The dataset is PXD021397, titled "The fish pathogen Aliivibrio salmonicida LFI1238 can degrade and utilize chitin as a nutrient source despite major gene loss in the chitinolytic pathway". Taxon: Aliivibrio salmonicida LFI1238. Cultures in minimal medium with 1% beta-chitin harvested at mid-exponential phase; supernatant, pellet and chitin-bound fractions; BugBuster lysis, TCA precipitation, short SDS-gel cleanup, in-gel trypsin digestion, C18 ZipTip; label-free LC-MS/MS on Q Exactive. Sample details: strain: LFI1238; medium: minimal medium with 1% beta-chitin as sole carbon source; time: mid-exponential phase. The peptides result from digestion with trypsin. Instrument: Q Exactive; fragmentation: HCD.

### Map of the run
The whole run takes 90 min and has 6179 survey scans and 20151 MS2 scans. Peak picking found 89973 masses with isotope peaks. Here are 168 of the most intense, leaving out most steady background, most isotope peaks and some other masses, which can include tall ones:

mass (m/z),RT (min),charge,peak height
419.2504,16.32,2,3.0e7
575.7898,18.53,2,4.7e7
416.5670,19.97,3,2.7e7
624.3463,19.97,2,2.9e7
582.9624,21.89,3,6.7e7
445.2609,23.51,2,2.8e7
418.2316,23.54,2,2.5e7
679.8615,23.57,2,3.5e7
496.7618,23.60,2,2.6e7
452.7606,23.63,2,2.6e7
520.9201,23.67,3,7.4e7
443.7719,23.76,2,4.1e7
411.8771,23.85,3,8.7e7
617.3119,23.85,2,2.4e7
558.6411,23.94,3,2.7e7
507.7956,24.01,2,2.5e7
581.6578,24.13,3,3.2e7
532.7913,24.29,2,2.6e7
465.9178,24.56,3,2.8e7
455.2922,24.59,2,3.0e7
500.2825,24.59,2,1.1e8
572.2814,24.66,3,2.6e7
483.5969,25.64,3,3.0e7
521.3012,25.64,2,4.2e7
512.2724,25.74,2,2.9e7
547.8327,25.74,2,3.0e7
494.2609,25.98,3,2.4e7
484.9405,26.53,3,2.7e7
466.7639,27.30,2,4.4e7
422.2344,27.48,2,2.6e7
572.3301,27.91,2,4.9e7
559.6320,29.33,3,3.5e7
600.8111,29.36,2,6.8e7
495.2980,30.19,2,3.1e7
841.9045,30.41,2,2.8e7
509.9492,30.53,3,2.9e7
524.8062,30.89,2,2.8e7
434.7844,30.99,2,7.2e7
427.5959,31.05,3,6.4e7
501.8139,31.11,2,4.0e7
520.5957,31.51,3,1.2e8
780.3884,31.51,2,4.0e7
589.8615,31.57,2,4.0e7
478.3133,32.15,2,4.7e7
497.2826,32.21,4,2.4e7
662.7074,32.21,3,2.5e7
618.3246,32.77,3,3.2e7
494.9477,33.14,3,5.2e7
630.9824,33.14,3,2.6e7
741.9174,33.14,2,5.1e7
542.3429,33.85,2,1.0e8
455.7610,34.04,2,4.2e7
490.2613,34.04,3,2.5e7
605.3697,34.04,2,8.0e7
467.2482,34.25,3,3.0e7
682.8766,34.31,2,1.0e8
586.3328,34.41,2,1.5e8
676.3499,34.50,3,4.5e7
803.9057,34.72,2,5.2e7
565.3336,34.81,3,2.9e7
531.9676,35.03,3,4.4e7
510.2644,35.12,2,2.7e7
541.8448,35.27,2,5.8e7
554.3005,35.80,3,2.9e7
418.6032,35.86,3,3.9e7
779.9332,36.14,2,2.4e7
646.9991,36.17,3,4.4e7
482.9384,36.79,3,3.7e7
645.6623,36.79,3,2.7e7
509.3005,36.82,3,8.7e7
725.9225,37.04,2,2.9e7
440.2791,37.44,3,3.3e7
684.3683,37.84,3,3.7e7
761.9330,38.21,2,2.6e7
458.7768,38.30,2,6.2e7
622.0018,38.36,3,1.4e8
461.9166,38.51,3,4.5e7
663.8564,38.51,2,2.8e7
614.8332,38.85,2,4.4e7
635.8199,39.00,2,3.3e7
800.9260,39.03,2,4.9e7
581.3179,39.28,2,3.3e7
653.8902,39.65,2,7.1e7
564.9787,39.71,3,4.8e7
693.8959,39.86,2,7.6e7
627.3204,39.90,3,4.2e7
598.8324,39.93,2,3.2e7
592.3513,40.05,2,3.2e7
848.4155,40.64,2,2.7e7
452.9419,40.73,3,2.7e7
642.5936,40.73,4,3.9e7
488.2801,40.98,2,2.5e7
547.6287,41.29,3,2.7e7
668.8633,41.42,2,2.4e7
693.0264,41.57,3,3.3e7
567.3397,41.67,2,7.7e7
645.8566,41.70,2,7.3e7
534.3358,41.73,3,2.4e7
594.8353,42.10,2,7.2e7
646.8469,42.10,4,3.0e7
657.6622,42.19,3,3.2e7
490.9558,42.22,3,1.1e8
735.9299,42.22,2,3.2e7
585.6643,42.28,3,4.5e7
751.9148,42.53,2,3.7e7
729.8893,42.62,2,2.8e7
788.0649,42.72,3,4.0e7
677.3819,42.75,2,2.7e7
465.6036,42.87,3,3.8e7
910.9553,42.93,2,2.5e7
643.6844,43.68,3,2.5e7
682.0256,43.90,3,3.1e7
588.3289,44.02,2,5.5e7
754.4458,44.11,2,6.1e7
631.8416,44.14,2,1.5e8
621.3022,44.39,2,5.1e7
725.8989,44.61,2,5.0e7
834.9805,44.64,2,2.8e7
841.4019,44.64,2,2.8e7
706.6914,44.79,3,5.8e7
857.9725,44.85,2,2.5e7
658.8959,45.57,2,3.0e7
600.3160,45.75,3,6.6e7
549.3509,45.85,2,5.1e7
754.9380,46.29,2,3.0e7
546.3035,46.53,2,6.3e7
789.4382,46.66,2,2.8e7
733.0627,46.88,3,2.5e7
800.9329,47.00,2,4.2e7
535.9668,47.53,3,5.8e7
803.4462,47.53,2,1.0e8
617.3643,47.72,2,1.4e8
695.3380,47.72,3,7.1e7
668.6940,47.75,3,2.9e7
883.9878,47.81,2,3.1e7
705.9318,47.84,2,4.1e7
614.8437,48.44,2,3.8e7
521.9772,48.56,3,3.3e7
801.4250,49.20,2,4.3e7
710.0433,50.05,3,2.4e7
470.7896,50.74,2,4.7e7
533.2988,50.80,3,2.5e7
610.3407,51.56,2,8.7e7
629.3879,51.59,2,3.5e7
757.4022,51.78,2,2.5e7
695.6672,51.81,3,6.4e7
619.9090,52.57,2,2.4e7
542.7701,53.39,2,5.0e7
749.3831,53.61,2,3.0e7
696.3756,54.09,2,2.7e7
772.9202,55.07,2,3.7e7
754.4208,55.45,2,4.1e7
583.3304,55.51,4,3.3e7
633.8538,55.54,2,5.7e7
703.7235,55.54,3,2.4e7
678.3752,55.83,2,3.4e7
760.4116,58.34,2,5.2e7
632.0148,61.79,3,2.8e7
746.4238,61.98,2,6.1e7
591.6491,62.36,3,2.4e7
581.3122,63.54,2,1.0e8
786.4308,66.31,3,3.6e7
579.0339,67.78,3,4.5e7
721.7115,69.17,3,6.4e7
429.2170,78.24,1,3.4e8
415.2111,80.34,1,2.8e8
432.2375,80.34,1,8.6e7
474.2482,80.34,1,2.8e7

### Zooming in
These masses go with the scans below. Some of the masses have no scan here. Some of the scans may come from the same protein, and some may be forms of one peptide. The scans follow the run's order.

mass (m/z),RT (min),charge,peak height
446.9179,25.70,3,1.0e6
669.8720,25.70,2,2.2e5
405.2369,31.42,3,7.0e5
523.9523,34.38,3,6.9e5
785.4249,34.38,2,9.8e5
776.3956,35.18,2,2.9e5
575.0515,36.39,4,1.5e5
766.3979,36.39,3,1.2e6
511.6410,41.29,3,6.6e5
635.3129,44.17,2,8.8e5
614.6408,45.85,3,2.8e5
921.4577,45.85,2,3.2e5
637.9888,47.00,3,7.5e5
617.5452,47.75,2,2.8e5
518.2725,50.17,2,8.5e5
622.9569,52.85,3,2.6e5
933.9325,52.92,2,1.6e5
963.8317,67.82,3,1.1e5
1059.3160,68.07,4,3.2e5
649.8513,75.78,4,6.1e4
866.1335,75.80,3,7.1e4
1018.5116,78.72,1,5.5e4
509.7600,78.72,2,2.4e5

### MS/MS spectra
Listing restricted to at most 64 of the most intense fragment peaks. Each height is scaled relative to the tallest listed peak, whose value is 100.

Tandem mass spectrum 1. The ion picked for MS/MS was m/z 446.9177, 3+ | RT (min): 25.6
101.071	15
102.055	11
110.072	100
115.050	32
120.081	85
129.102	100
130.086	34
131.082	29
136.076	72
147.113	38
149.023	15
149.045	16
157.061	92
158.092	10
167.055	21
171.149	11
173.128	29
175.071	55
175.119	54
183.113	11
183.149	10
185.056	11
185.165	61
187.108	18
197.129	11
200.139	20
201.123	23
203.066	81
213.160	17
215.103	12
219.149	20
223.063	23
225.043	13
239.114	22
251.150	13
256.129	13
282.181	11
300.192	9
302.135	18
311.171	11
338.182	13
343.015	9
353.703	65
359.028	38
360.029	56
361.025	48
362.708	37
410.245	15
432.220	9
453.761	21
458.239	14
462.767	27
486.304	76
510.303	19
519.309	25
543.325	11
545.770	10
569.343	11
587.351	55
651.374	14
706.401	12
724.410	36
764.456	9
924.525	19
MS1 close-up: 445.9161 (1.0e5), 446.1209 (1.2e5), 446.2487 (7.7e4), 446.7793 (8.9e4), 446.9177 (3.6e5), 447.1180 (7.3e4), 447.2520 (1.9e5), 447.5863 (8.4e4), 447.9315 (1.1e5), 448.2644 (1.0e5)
Peak annotations: 175.119 [y1] | 486.304 [y4] | 587.351 [y5] | 724.410 [y6] | 362.708 [y6 2+] | 924.525 [y8] | 462.767 [y8 2+] | 519.309 [y9 2+] | 203.066 [b2] | 302.135 [b3] | 158.092 [y1-NH3] | 569.343 [y5-H2O] | 706.401 [y6-H2O] | 353.703 [y6-H2O 2+] | 410.245 [y7-H2O 2+] | 453.761 [y8-H2O 2+] | 510.303 [y9-H2O 2+] | 185.056 [b2-H2O] | 175.071 [a2] | 282.181 [internal VIS-H2O] | 300.192 [internal VIS] | 338.182 [internal SLH] | 110.072 [Imm-H]
Rank 1: SDVISLHTPITR [0.99]

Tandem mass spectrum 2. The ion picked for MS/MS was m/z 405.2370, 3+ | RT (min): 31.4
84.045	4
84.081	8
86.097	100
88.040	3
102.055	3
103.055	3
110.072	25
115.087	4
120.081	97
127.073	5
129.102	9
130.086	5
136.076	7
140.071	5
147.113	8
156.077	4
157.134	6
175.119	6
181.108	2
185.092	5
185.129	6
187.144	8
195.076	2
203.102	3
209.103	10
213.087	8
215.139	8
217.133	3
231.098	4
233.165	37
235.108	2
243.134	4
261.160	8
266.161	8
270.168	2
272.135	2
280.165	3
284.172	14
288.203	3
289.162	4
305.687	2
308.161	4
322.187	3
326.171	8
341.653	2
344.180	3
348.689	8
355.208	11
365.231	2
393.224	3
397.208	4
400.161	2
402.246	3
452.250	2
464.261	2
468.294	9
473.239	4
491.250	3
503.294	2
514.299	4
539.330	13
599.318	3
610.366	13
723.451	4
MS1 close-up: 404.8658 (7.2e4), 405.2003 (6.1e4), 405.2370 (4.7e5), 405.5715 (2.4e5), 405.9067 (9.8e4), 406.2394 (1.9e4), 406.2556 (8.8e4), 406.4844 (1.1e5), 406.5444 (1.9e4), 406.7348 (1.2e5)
Peak annotations: 147.113 [y1] | 284.172 [y2] | 355.208 [y3] | 468.294 [y4] | 539.330 [y5] | 270.168 [y5 2+] | 610.366 [y6] | 305.687 [y6 2+] | 723.451 [y7] | 261.160 [b2] | 491.250 [b4] | 129.102 [y1-H2O] | 130.086 [y1-NH3] | 266.161 [y2-H2O] | 473.239 [b4-H2O] | 233.165 [a2] | 157.134 [internal LA-CO] | 181.108 [internal AH-CO] | 185.129 [internal LA] | 187.144 [internal TL-CO] | 203.102 [internal ET-CO] | 209.103 [internal AH] | 213.087 [internal ET-H2O] | 215.139 [internal TL] | 231.098 [internal ET] | 243.134 [internal IE] | 322.187 [internal LAH] | 326.171 [internal IET-H2O] | 344.180 [internal IET] | 393.224 [internal ALAH] | 84.045 [Imm-E-H2O] | 84.081 [Imm-K-NH3] | 86.097 [Imm-L/I] | 102.055 [Imm-E] | 110.072 [Imm-H] | 120.081 [Imm-F]
Rank 1: FIETLAALAHK [0.99]

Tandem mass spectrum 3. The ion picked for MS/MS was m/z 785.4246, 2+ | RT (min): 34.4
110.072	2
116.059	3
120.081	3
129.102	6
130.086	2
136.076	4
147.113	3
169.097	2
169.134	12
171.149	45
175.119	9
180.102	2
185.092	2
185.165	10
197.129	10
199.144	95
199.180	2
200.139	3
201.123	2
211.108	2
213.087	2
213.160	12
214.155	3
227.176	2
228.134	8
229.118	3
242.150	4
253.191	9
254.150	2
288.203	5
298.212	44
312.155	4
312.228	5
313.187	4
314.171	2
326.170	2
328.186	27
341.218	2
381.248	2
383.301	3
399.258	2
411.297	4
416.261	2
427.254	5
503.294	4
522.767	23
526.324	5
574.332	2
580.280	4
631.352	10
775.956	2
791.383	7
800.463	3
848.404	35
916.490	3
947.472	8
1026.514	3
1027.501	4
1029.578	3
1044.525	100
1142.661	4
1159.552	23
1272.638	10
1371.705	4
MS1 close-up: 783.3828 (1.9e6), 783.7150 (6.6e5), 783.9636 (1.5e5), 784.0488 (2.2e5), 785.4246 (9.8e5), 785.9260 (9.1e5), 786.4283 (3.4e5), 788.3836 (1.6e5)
Peak annotations: 175.119 [y1] | 288.203 [y2] | 416.261 [y3] | 503.294 [y4] | 574.332 [y5] | 631.352 [y6] | 791.383 [y7] | 848.404 [y8] | 947.472 [y9] | 1044.525 [y10] | 522.767 [y10 2+] | 1159.552 [y11] | 580.280 [y11 2+] | 1272.638 [y12] | 1371.705 [y13] | 199.144 [b2] | 298.212 [b3] | 411.297 [b4] | 526.324 [b5] | 1026.514 [y10-H2O] | 1027.501 [y10-NH3] | 171.149 [a2] | 383.301 [a4] | 169.134 [internal PV-CO] | 185.092 [internal DP-CO] | 185.165 [internal VL-CO] | 197.129 [internal PV] | 201.123 [internal LD-CO] | 213.087 [internal DP] | 213.160 [internal VL] | 214.155 [internal QL-CO] | 229.118 [internal LD] | 242.150 [internal QL] | 254.150 [internal PVG] | 312.155 [internal DPV] | 312.228 [internal VVL] | 326.170 [internal LDP] | 328.186 [internal VLD] | 427.254 [internal VVLD]
Rank 1: VVVLDPVGC(+57.02)GASQLR [0.99]

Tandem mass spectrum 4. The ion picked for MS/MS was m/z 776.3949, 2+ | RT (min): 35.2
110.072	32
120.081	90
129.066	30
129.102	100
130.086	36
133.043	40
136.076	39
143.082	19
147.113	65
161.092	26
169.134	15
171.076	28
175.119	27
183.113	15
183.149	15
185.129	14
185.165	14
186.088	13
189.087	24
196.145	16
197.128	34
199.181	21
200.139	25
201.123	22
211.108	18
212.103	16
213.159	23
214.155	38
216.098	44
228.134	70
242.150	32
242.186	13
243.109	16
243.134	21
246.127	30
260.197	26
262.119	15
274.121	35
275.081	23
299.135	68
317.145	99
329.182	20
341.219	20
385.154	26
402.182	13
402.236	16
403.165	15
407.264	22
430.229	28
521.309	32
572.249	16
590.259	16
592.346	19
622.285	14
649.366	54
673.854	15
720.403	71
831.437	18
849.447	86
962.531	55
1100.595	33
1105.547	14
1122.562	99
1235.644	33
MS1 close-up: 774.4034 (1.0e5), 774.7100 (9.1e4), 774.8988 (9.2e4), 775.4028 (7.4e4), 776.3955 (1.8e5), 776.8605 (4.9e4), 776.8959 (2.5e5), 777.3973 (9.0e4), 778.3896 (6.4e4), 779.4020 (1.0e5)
Peak annotations: 147.113 [y1] | 260.197 [y2] | 407.264 [y3] | 521.309 [y4] | 592.346 [y5] | 649.366 [y6] | 720.403 [y7] | 849.447 [y8] | 962.531 [y9] | 1122.562 [y10] | 1235.644 [y11] | 189.087 [b2] | 317.145 [b3] | 430.229 [b4] | 590.259 [b5] | 129.102 [y1-H2O] | 130.086 [y1-NH3] | 242.186 [y2-H2O] | 831.437 [y8-H2O] | 171.076 [b2-H2O] | 299.135 [b3-H2O] | 572.249 [b5-H2O] | 161.092 [a2] | 402.236 [a4] | 129.066 [internal AG] | 186.088 [internal AN] | 214.155 [internal QI-CO] | 216.098 [internal SQ] | 242.150 [internal QI] | 243.109 [internal GAN] | 243.134 [internal IE] | 246.127 [internal IC(+57.02)-CO] | 262.119 [internal NF] | 274.121 [internal IC(+57.02)] | 329.182 [internal SQI] | 385.154 [internal C(+57.02)IE-H2O] | 402.182 [internal QIC(+57.02)] | 403.165 [internal C(+57.02)IE] | 120.081 [Imm-F] | 133.043 [Imm-C(cam)]
Rank 1: TSQIC(+57.02)IEAGANFIK [0.99]

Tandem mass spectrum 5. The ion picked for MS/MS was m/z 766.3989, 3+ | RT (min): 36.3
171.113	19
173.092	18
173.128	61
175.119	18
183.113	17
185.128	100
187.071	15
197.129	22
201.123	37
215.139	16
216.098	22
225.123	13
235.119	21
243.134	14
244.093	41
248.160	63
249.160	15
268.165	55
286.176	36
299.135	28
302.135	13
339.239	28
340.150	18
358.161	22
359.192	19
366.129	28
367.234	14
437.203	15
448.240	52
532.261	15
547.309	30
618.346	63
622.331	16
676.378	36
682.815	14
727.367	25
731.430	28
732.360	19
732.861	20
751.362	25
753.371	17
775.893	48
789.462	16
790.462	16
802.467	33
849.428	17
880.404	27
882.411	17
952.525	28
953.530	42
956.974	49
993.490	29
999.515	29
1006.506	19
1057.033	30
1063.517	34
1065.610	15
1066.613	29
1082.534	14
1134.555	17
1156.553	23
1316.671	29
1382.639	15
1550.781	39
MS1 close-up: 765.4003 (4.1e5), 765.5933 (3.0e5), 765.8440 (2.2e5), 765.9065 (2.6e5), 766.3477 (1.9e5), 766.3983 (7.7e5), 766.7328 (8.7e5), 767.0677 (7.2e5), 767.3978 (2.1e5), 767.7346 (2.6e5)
Peak annotations: 248.160 [y2] | 448.240 [y4] | 547.309 [y5] | 618.346 [y6] | 731.430 [y7] | 802.467 [y8] | 1316.671 [y13] | 727.367 [y14 2+] | 1550.781 [y15] | 775.893 [y15 2+] | 849.428 [y16 2+] | 956.974 [y18 2+] | 1006.506 [y19 2+] | 1057.033 [y20 2+] | 185.128 [b2] | 286.176 [b3] | 1382.639 [b13] | 359.192 [y3-H2O] | 268.165 [b3-H2O] | 367.234 [b4-H2O] | 682.815 [b13-H2O 2+] | 171.113 [internal AV] | 173.092 [internal AT] | 173.128 [internal TV-CO] | 183.113 [internal TV-H2O] | 201.123 [internal TV] | 216.098 [internal TN] | 235.119 [internal PH] | 302.135 [internal AET]
Rank 1: IATVTNFPHGNDDIAIAVAETK [0.99]
Probably mixed in: GEGMYLEGFAEAEK/2 at m/z 765.84, with 187.071 [b2] | 244.093 [b3] | 751.362 [y7] | 880.404 [y8] | 993.490 [y9] | 1156.553 [y10]

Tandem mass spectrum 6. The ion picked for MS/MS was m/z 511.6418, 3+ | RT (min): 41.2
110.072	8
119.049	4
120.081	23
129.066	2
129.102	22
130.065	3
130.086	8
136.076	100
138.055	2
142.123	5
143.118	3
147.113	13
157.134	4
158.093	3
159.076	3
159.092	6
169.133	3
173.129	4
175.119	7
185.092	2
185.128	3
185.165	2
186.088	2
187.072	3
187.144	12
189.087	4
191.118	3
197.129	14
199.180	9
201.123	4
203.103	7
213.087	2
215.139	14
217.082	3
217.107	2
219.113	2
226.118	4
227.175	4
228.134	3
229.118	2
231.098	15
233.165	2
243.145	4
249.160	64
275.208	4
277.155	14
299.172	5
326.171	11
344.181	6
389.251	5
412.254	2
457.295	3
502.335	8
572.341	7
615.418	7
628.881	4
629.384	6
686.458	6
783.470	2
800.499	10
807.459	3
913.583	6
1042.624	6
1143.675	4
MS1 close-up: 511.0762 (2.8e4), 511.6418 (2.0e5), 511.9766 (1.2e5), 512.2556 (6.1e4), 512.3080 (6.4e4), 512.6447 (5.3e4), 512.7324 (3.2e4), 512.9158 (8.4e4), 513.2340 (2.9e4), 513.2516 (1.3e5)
Peak annotations: 147.113 [y1] | 275.208 [y2] | 389.251 [y3] | 502.335 [y4] | 615.418 [y5] | 686.458 [y6] | 800.499 [y7] | 913.583 [y8] | 457.295 [y8 2+] | 1042.624 [y9] | 1143.675 [y10] | 572.341 [y10 2+] | 628.881 [y11 2+] | 277.155 [b2] | 129.102 [y1-H2O] | 130.086 [y1-NH3] | 783.470 [y7-NH3] | 249.160 [a2] | 157.134 [internal AL-CO] | 158.093 [internal NA-CO] | 185.128 [internal AL] | 186.088 [internal NA] | 187.144 [internal IT-CO] | 197.129 [internal IT-H2O] | 199.180 [internal II-CO] | 203.103 [internal TE-CO] | 213.087 [internal TE-H2O] | 215.139 [internal IT] | 227.175 [internal II] | 228.134 [internal IN] | 231.098 [internal TE] | 243.145 [internal NK] | 299.172 [internal INA] | 326.171 [internal ITE-H2O] | 344.181 [internal ITE] | 412.254 [internal INAL] | 136.076 [Imm-Y] | 629.384 [y11 2+ iso1]
Rank 1: YIITEINALLNKK [0.99]

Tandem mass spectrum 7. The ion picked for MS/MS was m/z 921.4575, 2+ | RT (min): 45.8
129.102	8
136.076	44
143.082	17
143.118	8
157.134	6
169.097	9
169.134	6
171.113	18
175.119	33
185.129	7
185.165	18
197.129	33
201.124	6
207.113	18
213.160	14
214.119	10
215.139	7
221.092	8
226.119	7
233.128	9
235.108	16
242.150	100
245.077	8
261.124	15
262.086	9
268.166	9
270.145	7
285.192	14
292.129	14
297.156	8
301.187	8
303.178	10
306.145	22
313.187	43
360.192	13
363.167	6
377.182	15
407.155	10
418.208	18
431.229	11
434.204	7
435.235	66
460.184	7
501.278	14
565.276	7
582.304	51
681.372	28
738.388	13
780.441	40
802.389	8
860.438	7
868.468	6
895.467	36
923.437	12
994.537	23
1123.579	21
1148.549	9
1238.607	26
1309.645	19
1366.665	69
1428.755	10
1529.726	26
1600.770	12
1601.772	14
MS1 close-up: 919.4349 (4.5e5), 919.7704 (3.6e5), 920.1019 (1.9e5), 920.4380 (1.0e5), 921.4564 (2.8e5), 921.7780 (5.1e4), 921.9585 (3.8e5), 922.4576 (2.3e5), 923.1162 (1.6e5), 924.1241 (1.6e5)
Peak annotations: 175.119 [y1] | 435.235 [y3] | 582.304 [y4] | 681.372 [y5] | 780.441 [y6] | 895.467 [y7] | 994.537 [y8] | 1123.579 [y9] | 1238.607 [y10] | 1309.645 [y11] | 1366.665 [y12] | 1529.726 [y13] | 1600.770 [y14] | 143.082 [b2] | 242.150 [b3] | 313.187 [b4] | 418.208 [y3-NH3] | 565.276 [y4-NH3] | 285.192 [a4] | 143.118 [internal AV-CO] | 171.113 [internal AV] | 207.113 [internal AY-CO] | 221.092 [internal YG] | 233.128 [internal PY-CO] | 235.108 [internal AY] | 245.077 [internal DE] | 261.124 [internal PY] | 292.129 [internal AYG] | 363.167 [internal AYGA] | 407.155 [internal YGAD] | 136.076 [Imm-Y] | 1601.772 [y14 iso1]
Rank 1: AAVAYGADEVDVVFPYR [0.99]

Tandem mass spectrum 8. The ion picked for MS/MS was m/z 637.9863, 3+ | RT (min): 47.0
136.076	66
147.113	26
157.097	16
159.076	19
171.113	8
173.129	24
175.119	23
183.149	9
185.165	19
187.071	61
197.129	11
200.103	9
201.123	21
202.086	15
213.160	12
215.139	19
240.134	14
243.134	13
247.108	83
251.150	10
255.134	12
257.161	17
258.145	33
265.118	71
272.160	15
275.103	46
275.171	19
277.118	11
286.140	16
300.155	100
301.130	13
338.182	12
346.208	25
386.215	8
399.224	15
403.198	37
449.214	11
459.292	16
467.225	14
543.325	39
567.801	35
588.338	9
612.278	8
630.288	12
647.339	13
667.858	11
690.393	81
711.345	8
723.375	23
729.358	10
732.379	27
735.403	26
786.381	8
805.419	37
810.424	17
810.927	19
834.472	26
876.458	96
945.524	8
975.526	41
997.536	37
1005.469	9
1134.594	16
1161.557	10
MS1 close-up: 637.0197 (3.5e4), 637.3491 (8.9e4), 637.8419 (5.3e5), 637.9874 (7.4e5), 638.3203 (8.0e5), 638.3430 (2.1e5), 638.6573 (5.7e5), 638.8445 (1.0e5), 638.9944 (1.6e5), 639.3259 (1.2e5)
Peak annotations: 147.113 [y1] | 275.171 [y2] | 346.208 [y3] | 459.292 [y4] | 588.338 [y5] | 735.403 [y6] | 834.472 [y7] | 997.536 [y8] | 1134.594 [y9] | 567.801 [y9 2+] | 667.858 [y11 2+] | 732.379 [y12 2+] | 810.424 [y14 2+] | 257.161 [y2-H2O] | 258.145 [y2-NH3] | 723.375 [y12-H2O 2+] | 275.103 [b2-H2O] | 265.118 [a2] | 286.140 [internal GVE] | 338.182 [internal SLH] | 467.225 [internal ESLH] | 136.076 [Imm-Y] | 810.927 [y14 2+ iso1]
Rank 1: EYGVESLHYVFELAQK [0.99]
Probably mixed in: DALVADFPGLTR/2 at m/z 637.84, with 175.119 [y1] | 187.071 [b2] | 300.155 [b3] | 399.224 [b4] | 543.325 [y5] | 690.393 [y6] | 805.419 [y7] | 876.458 [y8] | 975.526 [y9]

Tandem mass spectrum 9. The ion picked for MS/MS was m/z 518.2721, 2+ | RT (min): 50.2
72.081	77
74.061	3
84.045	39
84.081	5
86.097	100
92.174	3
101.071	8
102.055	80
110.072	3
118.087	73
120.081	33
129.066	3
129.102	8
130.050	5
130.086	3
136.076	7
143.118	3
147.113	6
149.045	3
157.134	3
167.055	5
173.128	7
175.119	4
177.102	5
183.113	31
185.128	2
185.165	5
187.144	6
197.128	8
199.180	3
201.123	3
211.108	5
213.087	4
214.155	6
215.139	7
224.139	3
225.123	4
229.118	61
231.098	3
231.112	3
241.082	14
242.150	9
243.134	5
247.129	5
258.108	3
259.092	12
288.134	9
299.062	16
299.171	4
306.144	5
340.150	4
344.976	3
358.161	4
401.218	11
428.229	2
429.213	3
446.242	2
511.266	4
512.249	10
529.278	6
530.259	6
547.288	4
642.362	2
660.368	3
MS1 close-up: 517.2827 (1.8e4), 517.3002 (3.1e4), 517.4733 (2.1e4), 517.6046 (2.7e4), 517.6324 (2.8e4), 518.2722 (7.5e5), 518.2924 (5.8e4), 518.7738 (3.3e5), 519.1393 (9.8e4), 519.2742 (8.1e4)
Peak annotations: 118.087 [y1] | 247.129 [y2] | 242.150 [b2] | 299.171 [b3] | 446.242 [b4] | 547.288 [b5] | 660.368 [b6] | 229.118 [y2-H2O] | 358.161 [y3-H2O] | 224.139 [b2-H2O] | 225.123 [b2-NH3] | 428.229 [b4-H2O] | 429.213 [b4-NH3] | 529.278 [b5-H2O] | 530.259 [b5-NH3] | 642.362 [b6-H2O] | 101.071 [a1] | 214.155 [a2] | 187.144 [internal TI-CO] | 197.128 [internal TI-H2O] | 215.139 [internal TI] | 231.098 [internal EE-CO] | 241.082 [internal EE-H2O] | 243.134 [internal IE] | 259.092 [internal EE] | 288.134 [internal GFT-H2O] | 306.144 [internal GFT] | 72.081 [Imm-V] | 74.061 [Imm-T] | 84.045 [Imm-E-H2O] | 86.097 [Imm-L/I] | 102.055 [Imm-E] | 120.081 [Imm-F]
Rank 1: QLGFTIEEV [0.99]

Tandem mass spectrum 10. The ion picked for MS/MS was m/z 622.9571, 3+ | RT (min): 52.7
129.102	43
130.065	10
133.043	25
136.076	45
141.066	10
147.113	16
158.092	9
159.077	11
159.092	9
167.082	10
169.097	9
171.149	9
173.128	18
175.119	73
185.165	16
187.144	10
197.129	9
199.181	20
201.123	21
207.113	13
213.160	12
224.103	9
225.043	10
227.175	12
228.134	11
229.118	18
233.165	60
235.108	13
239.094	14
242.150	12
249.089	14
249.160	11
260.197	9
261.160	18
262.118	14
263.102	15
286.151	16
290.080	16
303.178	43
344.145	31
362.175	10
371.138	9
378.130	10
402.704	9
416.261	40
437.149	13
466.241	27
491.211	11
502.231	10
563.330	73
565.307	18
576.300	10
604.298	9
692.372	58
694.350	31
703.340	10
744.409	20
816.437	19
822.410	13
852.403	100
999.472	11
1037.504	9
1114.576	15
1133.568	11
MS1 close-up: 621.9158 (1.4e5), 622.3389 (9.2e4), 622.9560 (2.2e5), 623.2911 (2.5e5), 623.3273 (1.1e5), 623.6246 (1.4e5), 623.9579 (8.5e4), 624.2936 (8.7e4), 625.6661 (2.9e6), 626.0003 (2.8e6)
Peak annotations: 175.119 [y1] | 303.178 [y2] | 416.261 [y3] | 563.330 [y4] | 692.372 [y5] | 852.403 [y6] | 999.472 [y7] | 159.077 [b2] | 158.092 [y1-NH3] | 286.151 [y2-NH3] | 141.066 [b2-H2O] | 502.231 [b5-H2O] | 362.175 [internal TM(+15.99)I] | 437.149 [internal FC(+57.02)E] | 133.043 [Imm-C(cam)]
Rank 1: GTTM(+15.99)IFNSFC(+57.02)EFLQR [0.99]
Probably mixed in: LFDDLILNTQEVYQR/3 at m/z 622.99, with 261.160 [b2] | 466.241 [y3] | 491.211 [b4] | 565.307 [y4] | 604.298 [b5] | 694.350 [y5] | 822.410 [y6] | 1037.504 [y8]

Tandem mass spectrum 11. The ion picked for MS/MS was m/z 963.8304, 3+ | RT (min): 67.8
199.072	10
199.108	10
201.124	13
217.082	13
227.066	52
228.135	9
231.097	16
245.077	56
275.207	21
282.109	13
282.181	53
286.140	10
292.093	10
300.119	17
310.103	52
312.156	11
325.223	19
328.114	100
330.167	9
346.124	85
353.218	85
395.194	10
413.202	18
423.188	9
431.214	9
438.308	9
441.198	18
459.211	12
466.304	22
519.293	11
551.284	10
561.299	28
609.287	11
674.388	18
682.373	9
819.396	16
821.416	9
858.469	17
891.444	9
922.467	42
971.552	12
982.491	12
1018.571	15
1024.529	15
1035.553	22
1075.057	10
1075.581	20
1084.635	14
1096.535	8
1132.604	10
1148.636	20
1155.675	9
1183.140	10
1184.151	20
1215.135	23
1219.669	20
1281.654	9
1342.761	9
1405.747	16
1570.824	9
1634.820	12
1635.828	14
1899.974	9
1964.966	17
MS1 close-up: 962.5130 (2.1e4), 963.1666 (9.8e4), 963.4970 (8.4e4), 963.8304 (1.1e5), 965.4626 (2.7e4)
Peak annotations: -
Rank 1: no confident match

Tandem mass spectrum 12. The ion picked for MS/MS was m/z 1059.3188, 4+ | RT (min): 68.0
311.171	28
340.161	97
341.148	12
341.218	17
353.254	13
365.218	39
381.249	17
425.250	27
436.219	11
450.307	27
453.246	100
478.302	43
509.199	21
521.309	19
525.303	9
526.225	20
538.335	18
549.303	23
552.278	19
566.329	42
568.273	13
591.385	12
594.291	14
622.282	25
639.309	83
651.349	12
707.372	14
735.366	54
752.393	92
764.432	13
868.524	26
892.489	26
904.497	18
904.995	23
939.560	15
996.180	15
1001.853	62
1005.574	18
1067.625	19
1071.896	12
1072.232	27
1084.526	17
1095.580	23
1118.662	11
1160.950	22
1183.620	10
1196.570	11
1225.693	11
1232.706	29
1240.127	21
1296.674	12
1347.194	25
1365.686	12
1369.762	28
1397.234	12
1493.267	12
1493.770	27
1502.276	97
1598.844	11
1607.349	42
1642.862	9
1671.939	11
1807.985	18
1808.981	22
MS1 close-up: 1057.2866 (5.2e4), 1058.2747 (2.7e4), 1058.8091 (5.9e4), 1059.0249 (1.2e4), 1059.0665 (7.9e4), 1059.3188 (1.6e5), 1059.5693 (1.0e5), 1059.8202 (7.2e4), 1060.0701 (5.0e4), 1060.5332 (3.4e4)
Peak annotations: 552.278 [y4] | 651.349 [y5] | 764.432 [y6] | 892.489 [y7] | 1005.574 [y8] | 1118.662 [y9] | 1232.706 [y10] | 1369.762 [y11] | 1807.985 [y15] | 904.497 [y15 2+] | 1240.127 [y20 2+] | 1296.674 [y21 2+] | 1347.194 [y22 2+] | 1502.276 [y25 2+] | 1001.853 [y25 3+] | 1607.349 [y27 2+] | 1071.896 [y27 3+] | 1642.862 [y28 2+] | 1095.580 [y28 3+] | 1160.950 [y30 3+] | 526.225 [b5] | 639.309 [b6] | 752.393 [b7] | 1493.267 [y25-H2O 2+] | 1493.770 [y25-NH3 2+] | 1598.844 [y27-NH3 2+] | 509.199 [b5-NH3] | 622.282 [b6-NH3] | 735.366 [b7-NH3] | 311.171 [internal PNV] | 340.161 [internal PQN] | 341.148 [internal DPQ] | 341.218 [internal NLL] | 365.218 [internal PVAP] | 381.249 [internal LPVA] | 453.246 [internal PQNL] | 478.302 [internal PVAPI] | 521.309 [internal PIPNV] | 525.303 [internal PNVTL] | 566.329 [internal PQNLL] | 904.995 [y15 2+ iso1] | 1072.232 [y27 3+ iso1] | 1808.981 [y15 iso1]
Rank 1: ADPQNLLPVAPIPNVTLNQQWDHSTLHNLIQLVYDVR at M+2 [0.99]

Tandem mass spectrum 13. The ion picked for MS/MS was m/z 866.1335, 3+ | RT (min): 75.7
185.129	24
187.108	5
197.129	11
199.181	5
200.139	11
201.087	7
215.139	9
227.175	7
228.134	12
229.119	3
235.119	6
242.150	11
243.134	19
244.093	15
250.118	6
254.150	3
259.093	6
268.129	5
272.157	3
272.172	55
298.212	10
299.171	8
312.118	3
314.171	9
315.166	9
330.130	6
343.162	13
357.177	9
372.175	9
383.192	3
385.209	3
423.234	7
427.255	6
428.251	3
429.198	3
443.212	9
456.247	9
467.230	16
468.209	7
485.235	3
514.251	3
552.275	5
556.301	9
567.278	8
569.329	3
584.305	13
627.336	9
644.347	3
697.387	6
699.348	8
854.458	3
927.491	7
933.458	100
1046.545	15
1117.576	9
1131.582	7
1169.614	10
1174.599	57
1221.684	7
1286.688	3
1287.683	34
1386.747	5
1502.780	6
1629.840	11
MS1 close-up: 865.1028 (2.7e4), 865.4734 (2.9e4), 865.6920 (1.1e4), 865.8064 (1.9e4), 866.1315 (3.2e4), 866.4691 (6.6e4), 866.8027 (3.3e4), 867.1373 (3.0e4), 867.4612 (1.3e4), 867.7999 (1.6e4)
Peak annotations: 423.234 [y3] | 552.275 [y4] | 699.348 [y5] | 933.458 [y7] | 467.230 [y7 2+] | 1046.545 [y8] | 1117.576 [y9] | 1174.599 [y10] | 1287.683 [y11] | 644.347 [y11 2+] | 1386.747 [y12] | 1629.840 [y15] | 185.129 [b2] | 298.212 [b3] | 427.255 [b4] | 556.301 [b5] | 627.336 [b6] | 854.458 [b8] | 268.129 [y4-NH3 2+] | 927.491 [y17-NH3 2+] | 199.181 [internal LL-CO] | 200.139 [internal VQ-CO] | 201.087 [internal EA] | 215.139 [internal LE-CO] | 227.175 [internal LL] | 228.134 [internal VQ] | 235.119 [internal PH] | 242.150 [internal QL] | 243.134 [internal LE] | 244.093 [internal GAD] | 259.093 [internal EE] | 299.171 [internal AVQ] | 312.118 [internal EEA-H2O] | 330.130 [internal EEA] | 343.162 [internal GADV] | 357.177 [internal LGAD] | 372.175 [internal LEE] | 385.209 [internal DVIG] | 429.198 [internal EEAV] | 443.212 [internal LEEA]
Rank 1: ALLEEAVQLGADVIGAIPHFEFTR [0.99]

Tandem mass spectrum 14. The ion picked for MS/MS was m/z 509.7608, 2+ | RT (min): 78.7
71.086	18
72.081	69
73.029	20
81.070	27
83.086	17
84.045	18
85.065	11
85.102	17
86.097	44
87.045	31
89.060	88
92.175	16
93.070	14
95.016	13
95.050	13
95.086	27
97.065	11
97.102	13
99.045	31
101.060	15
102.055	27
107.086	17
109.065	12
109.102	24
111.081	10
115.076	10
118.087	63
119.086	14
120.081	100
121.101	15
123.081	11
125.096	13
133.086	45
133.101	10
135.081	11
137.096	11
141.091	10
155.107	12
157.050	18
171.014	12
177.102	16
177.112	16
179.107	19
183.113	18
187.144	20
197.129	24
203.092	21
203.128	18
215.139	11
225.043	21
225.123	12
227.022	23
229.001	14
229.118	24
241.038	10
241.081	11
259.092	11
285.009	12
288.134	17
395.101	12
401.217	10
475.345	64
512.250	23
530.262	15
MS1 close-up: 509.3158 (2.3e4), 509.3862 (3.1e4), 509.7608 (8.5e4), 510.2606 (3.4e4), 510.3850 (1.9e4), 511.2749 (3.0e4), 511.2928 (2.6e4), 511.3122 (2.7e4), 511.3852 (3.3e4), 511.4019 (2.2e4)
Compared with scan 9, the neutral mass is about 17.02 Da lighter. Shared peaks include scan 9's y1. Moved by the same mass: that scan's b2 to 225.123, b5 to 530.262.
Peak annotations: 118.087 [y1] | 225.123 [b2] | 530.262 [b5] | 229.118 [y2-H2O] | 512.250 [b5-H2O] | 84.045 [a1] | 197.129 [a2] | 72.081 [Imm-V] | 86.097 [Imm-L/I] | 102.055 [Imm-E] | 120.081 [Imm-F]
Rank 1: (-17.03)-QLGFTIEEV [0.85]; or anything else [0.15]

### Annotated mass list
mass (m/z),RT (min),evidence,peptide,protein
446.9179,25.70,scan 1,SDVISLHTPITR,pdxB
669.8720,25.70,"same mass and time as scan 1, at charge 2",SDVISLHTPITR,pdxB
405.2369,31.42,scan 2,FIETLAALAHK,codA
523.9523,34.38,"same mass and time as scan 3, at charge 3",VVVLDPVGC(+57.02)GASQLR,thiM
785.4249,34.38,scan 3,VVVLDPVGC(+57.02)GASQLR,thiM
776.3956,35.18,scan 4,TSQIC(+57.02)IEAGANFIK,deoC
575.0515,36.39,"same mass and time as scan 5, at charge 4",IATVTNFPHGNDDIAIAVAETK,deoC
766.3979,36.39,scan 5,IATVTNFPHGNDDIAIAVAETK,deoC
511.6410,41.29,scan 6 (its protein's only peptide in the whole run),YIITEINALLNKK,Membrane protein (B6ERE3) (rests on one peptide)
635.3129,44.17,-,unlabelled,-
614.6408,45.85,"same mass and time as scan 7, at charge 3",AAVAYGADEVDVVFPYR,deoC
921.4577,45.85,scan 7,AAVAYGADEVDVVFPYR,deoC
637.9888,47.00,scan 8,EYGVESLHYVFELAQK,codA
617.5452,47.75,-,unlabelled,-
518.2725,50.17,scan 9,QLGFTIEEV,pdxB
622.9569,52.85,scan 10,GTTM(+15.99)IFNSFC(+57.02)EFLQR,pdxB
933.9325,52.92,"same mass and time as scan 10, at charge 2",GTTM(+15.99)IFNSFC(+57.02)EFLQR,pdxB
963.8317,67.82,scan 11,unlabelled,-
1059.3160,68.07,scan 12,ADPQNLLPVAPIPNVTLNQQWDHSTLHNLIQLVYDVR at M+2,pdxB
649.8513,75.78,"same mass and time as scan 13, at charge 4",ALLEEAVQLGADVIGAIPHFEFTR,codA
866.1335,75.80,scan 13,ALLEEAVQLGADVIGAIPHFEFTR,codA
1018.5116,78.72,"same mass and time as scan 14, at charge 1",(-17.03)-QLGFTIEEV,pdxB
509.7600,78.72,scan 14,(-17.03)-QLGFTIEEV,pdxB

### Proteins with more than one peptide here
- Scans 1, 9, 10, 12 and 14: 4 peptides of Erythronate-4-phosphate dehydrogenase (pdxB, B6EIW3). These scans cover residues 169-180, 267-281, 285-321 and 368-376 of its 376 residues.
- Scans 2, 8 and 13: 3 peptides of Cytosine deaminase (codA, B6ENH3). These scans cover residues 165-204 and 223-233 of its 425 residues.
- Scans 4, 5 and 7: 3 peptides of Deoxyribose-phosphate aldolase (deoC, B6ENG3). These scans cover residues 70-108 and 152-165 of its 258 residues.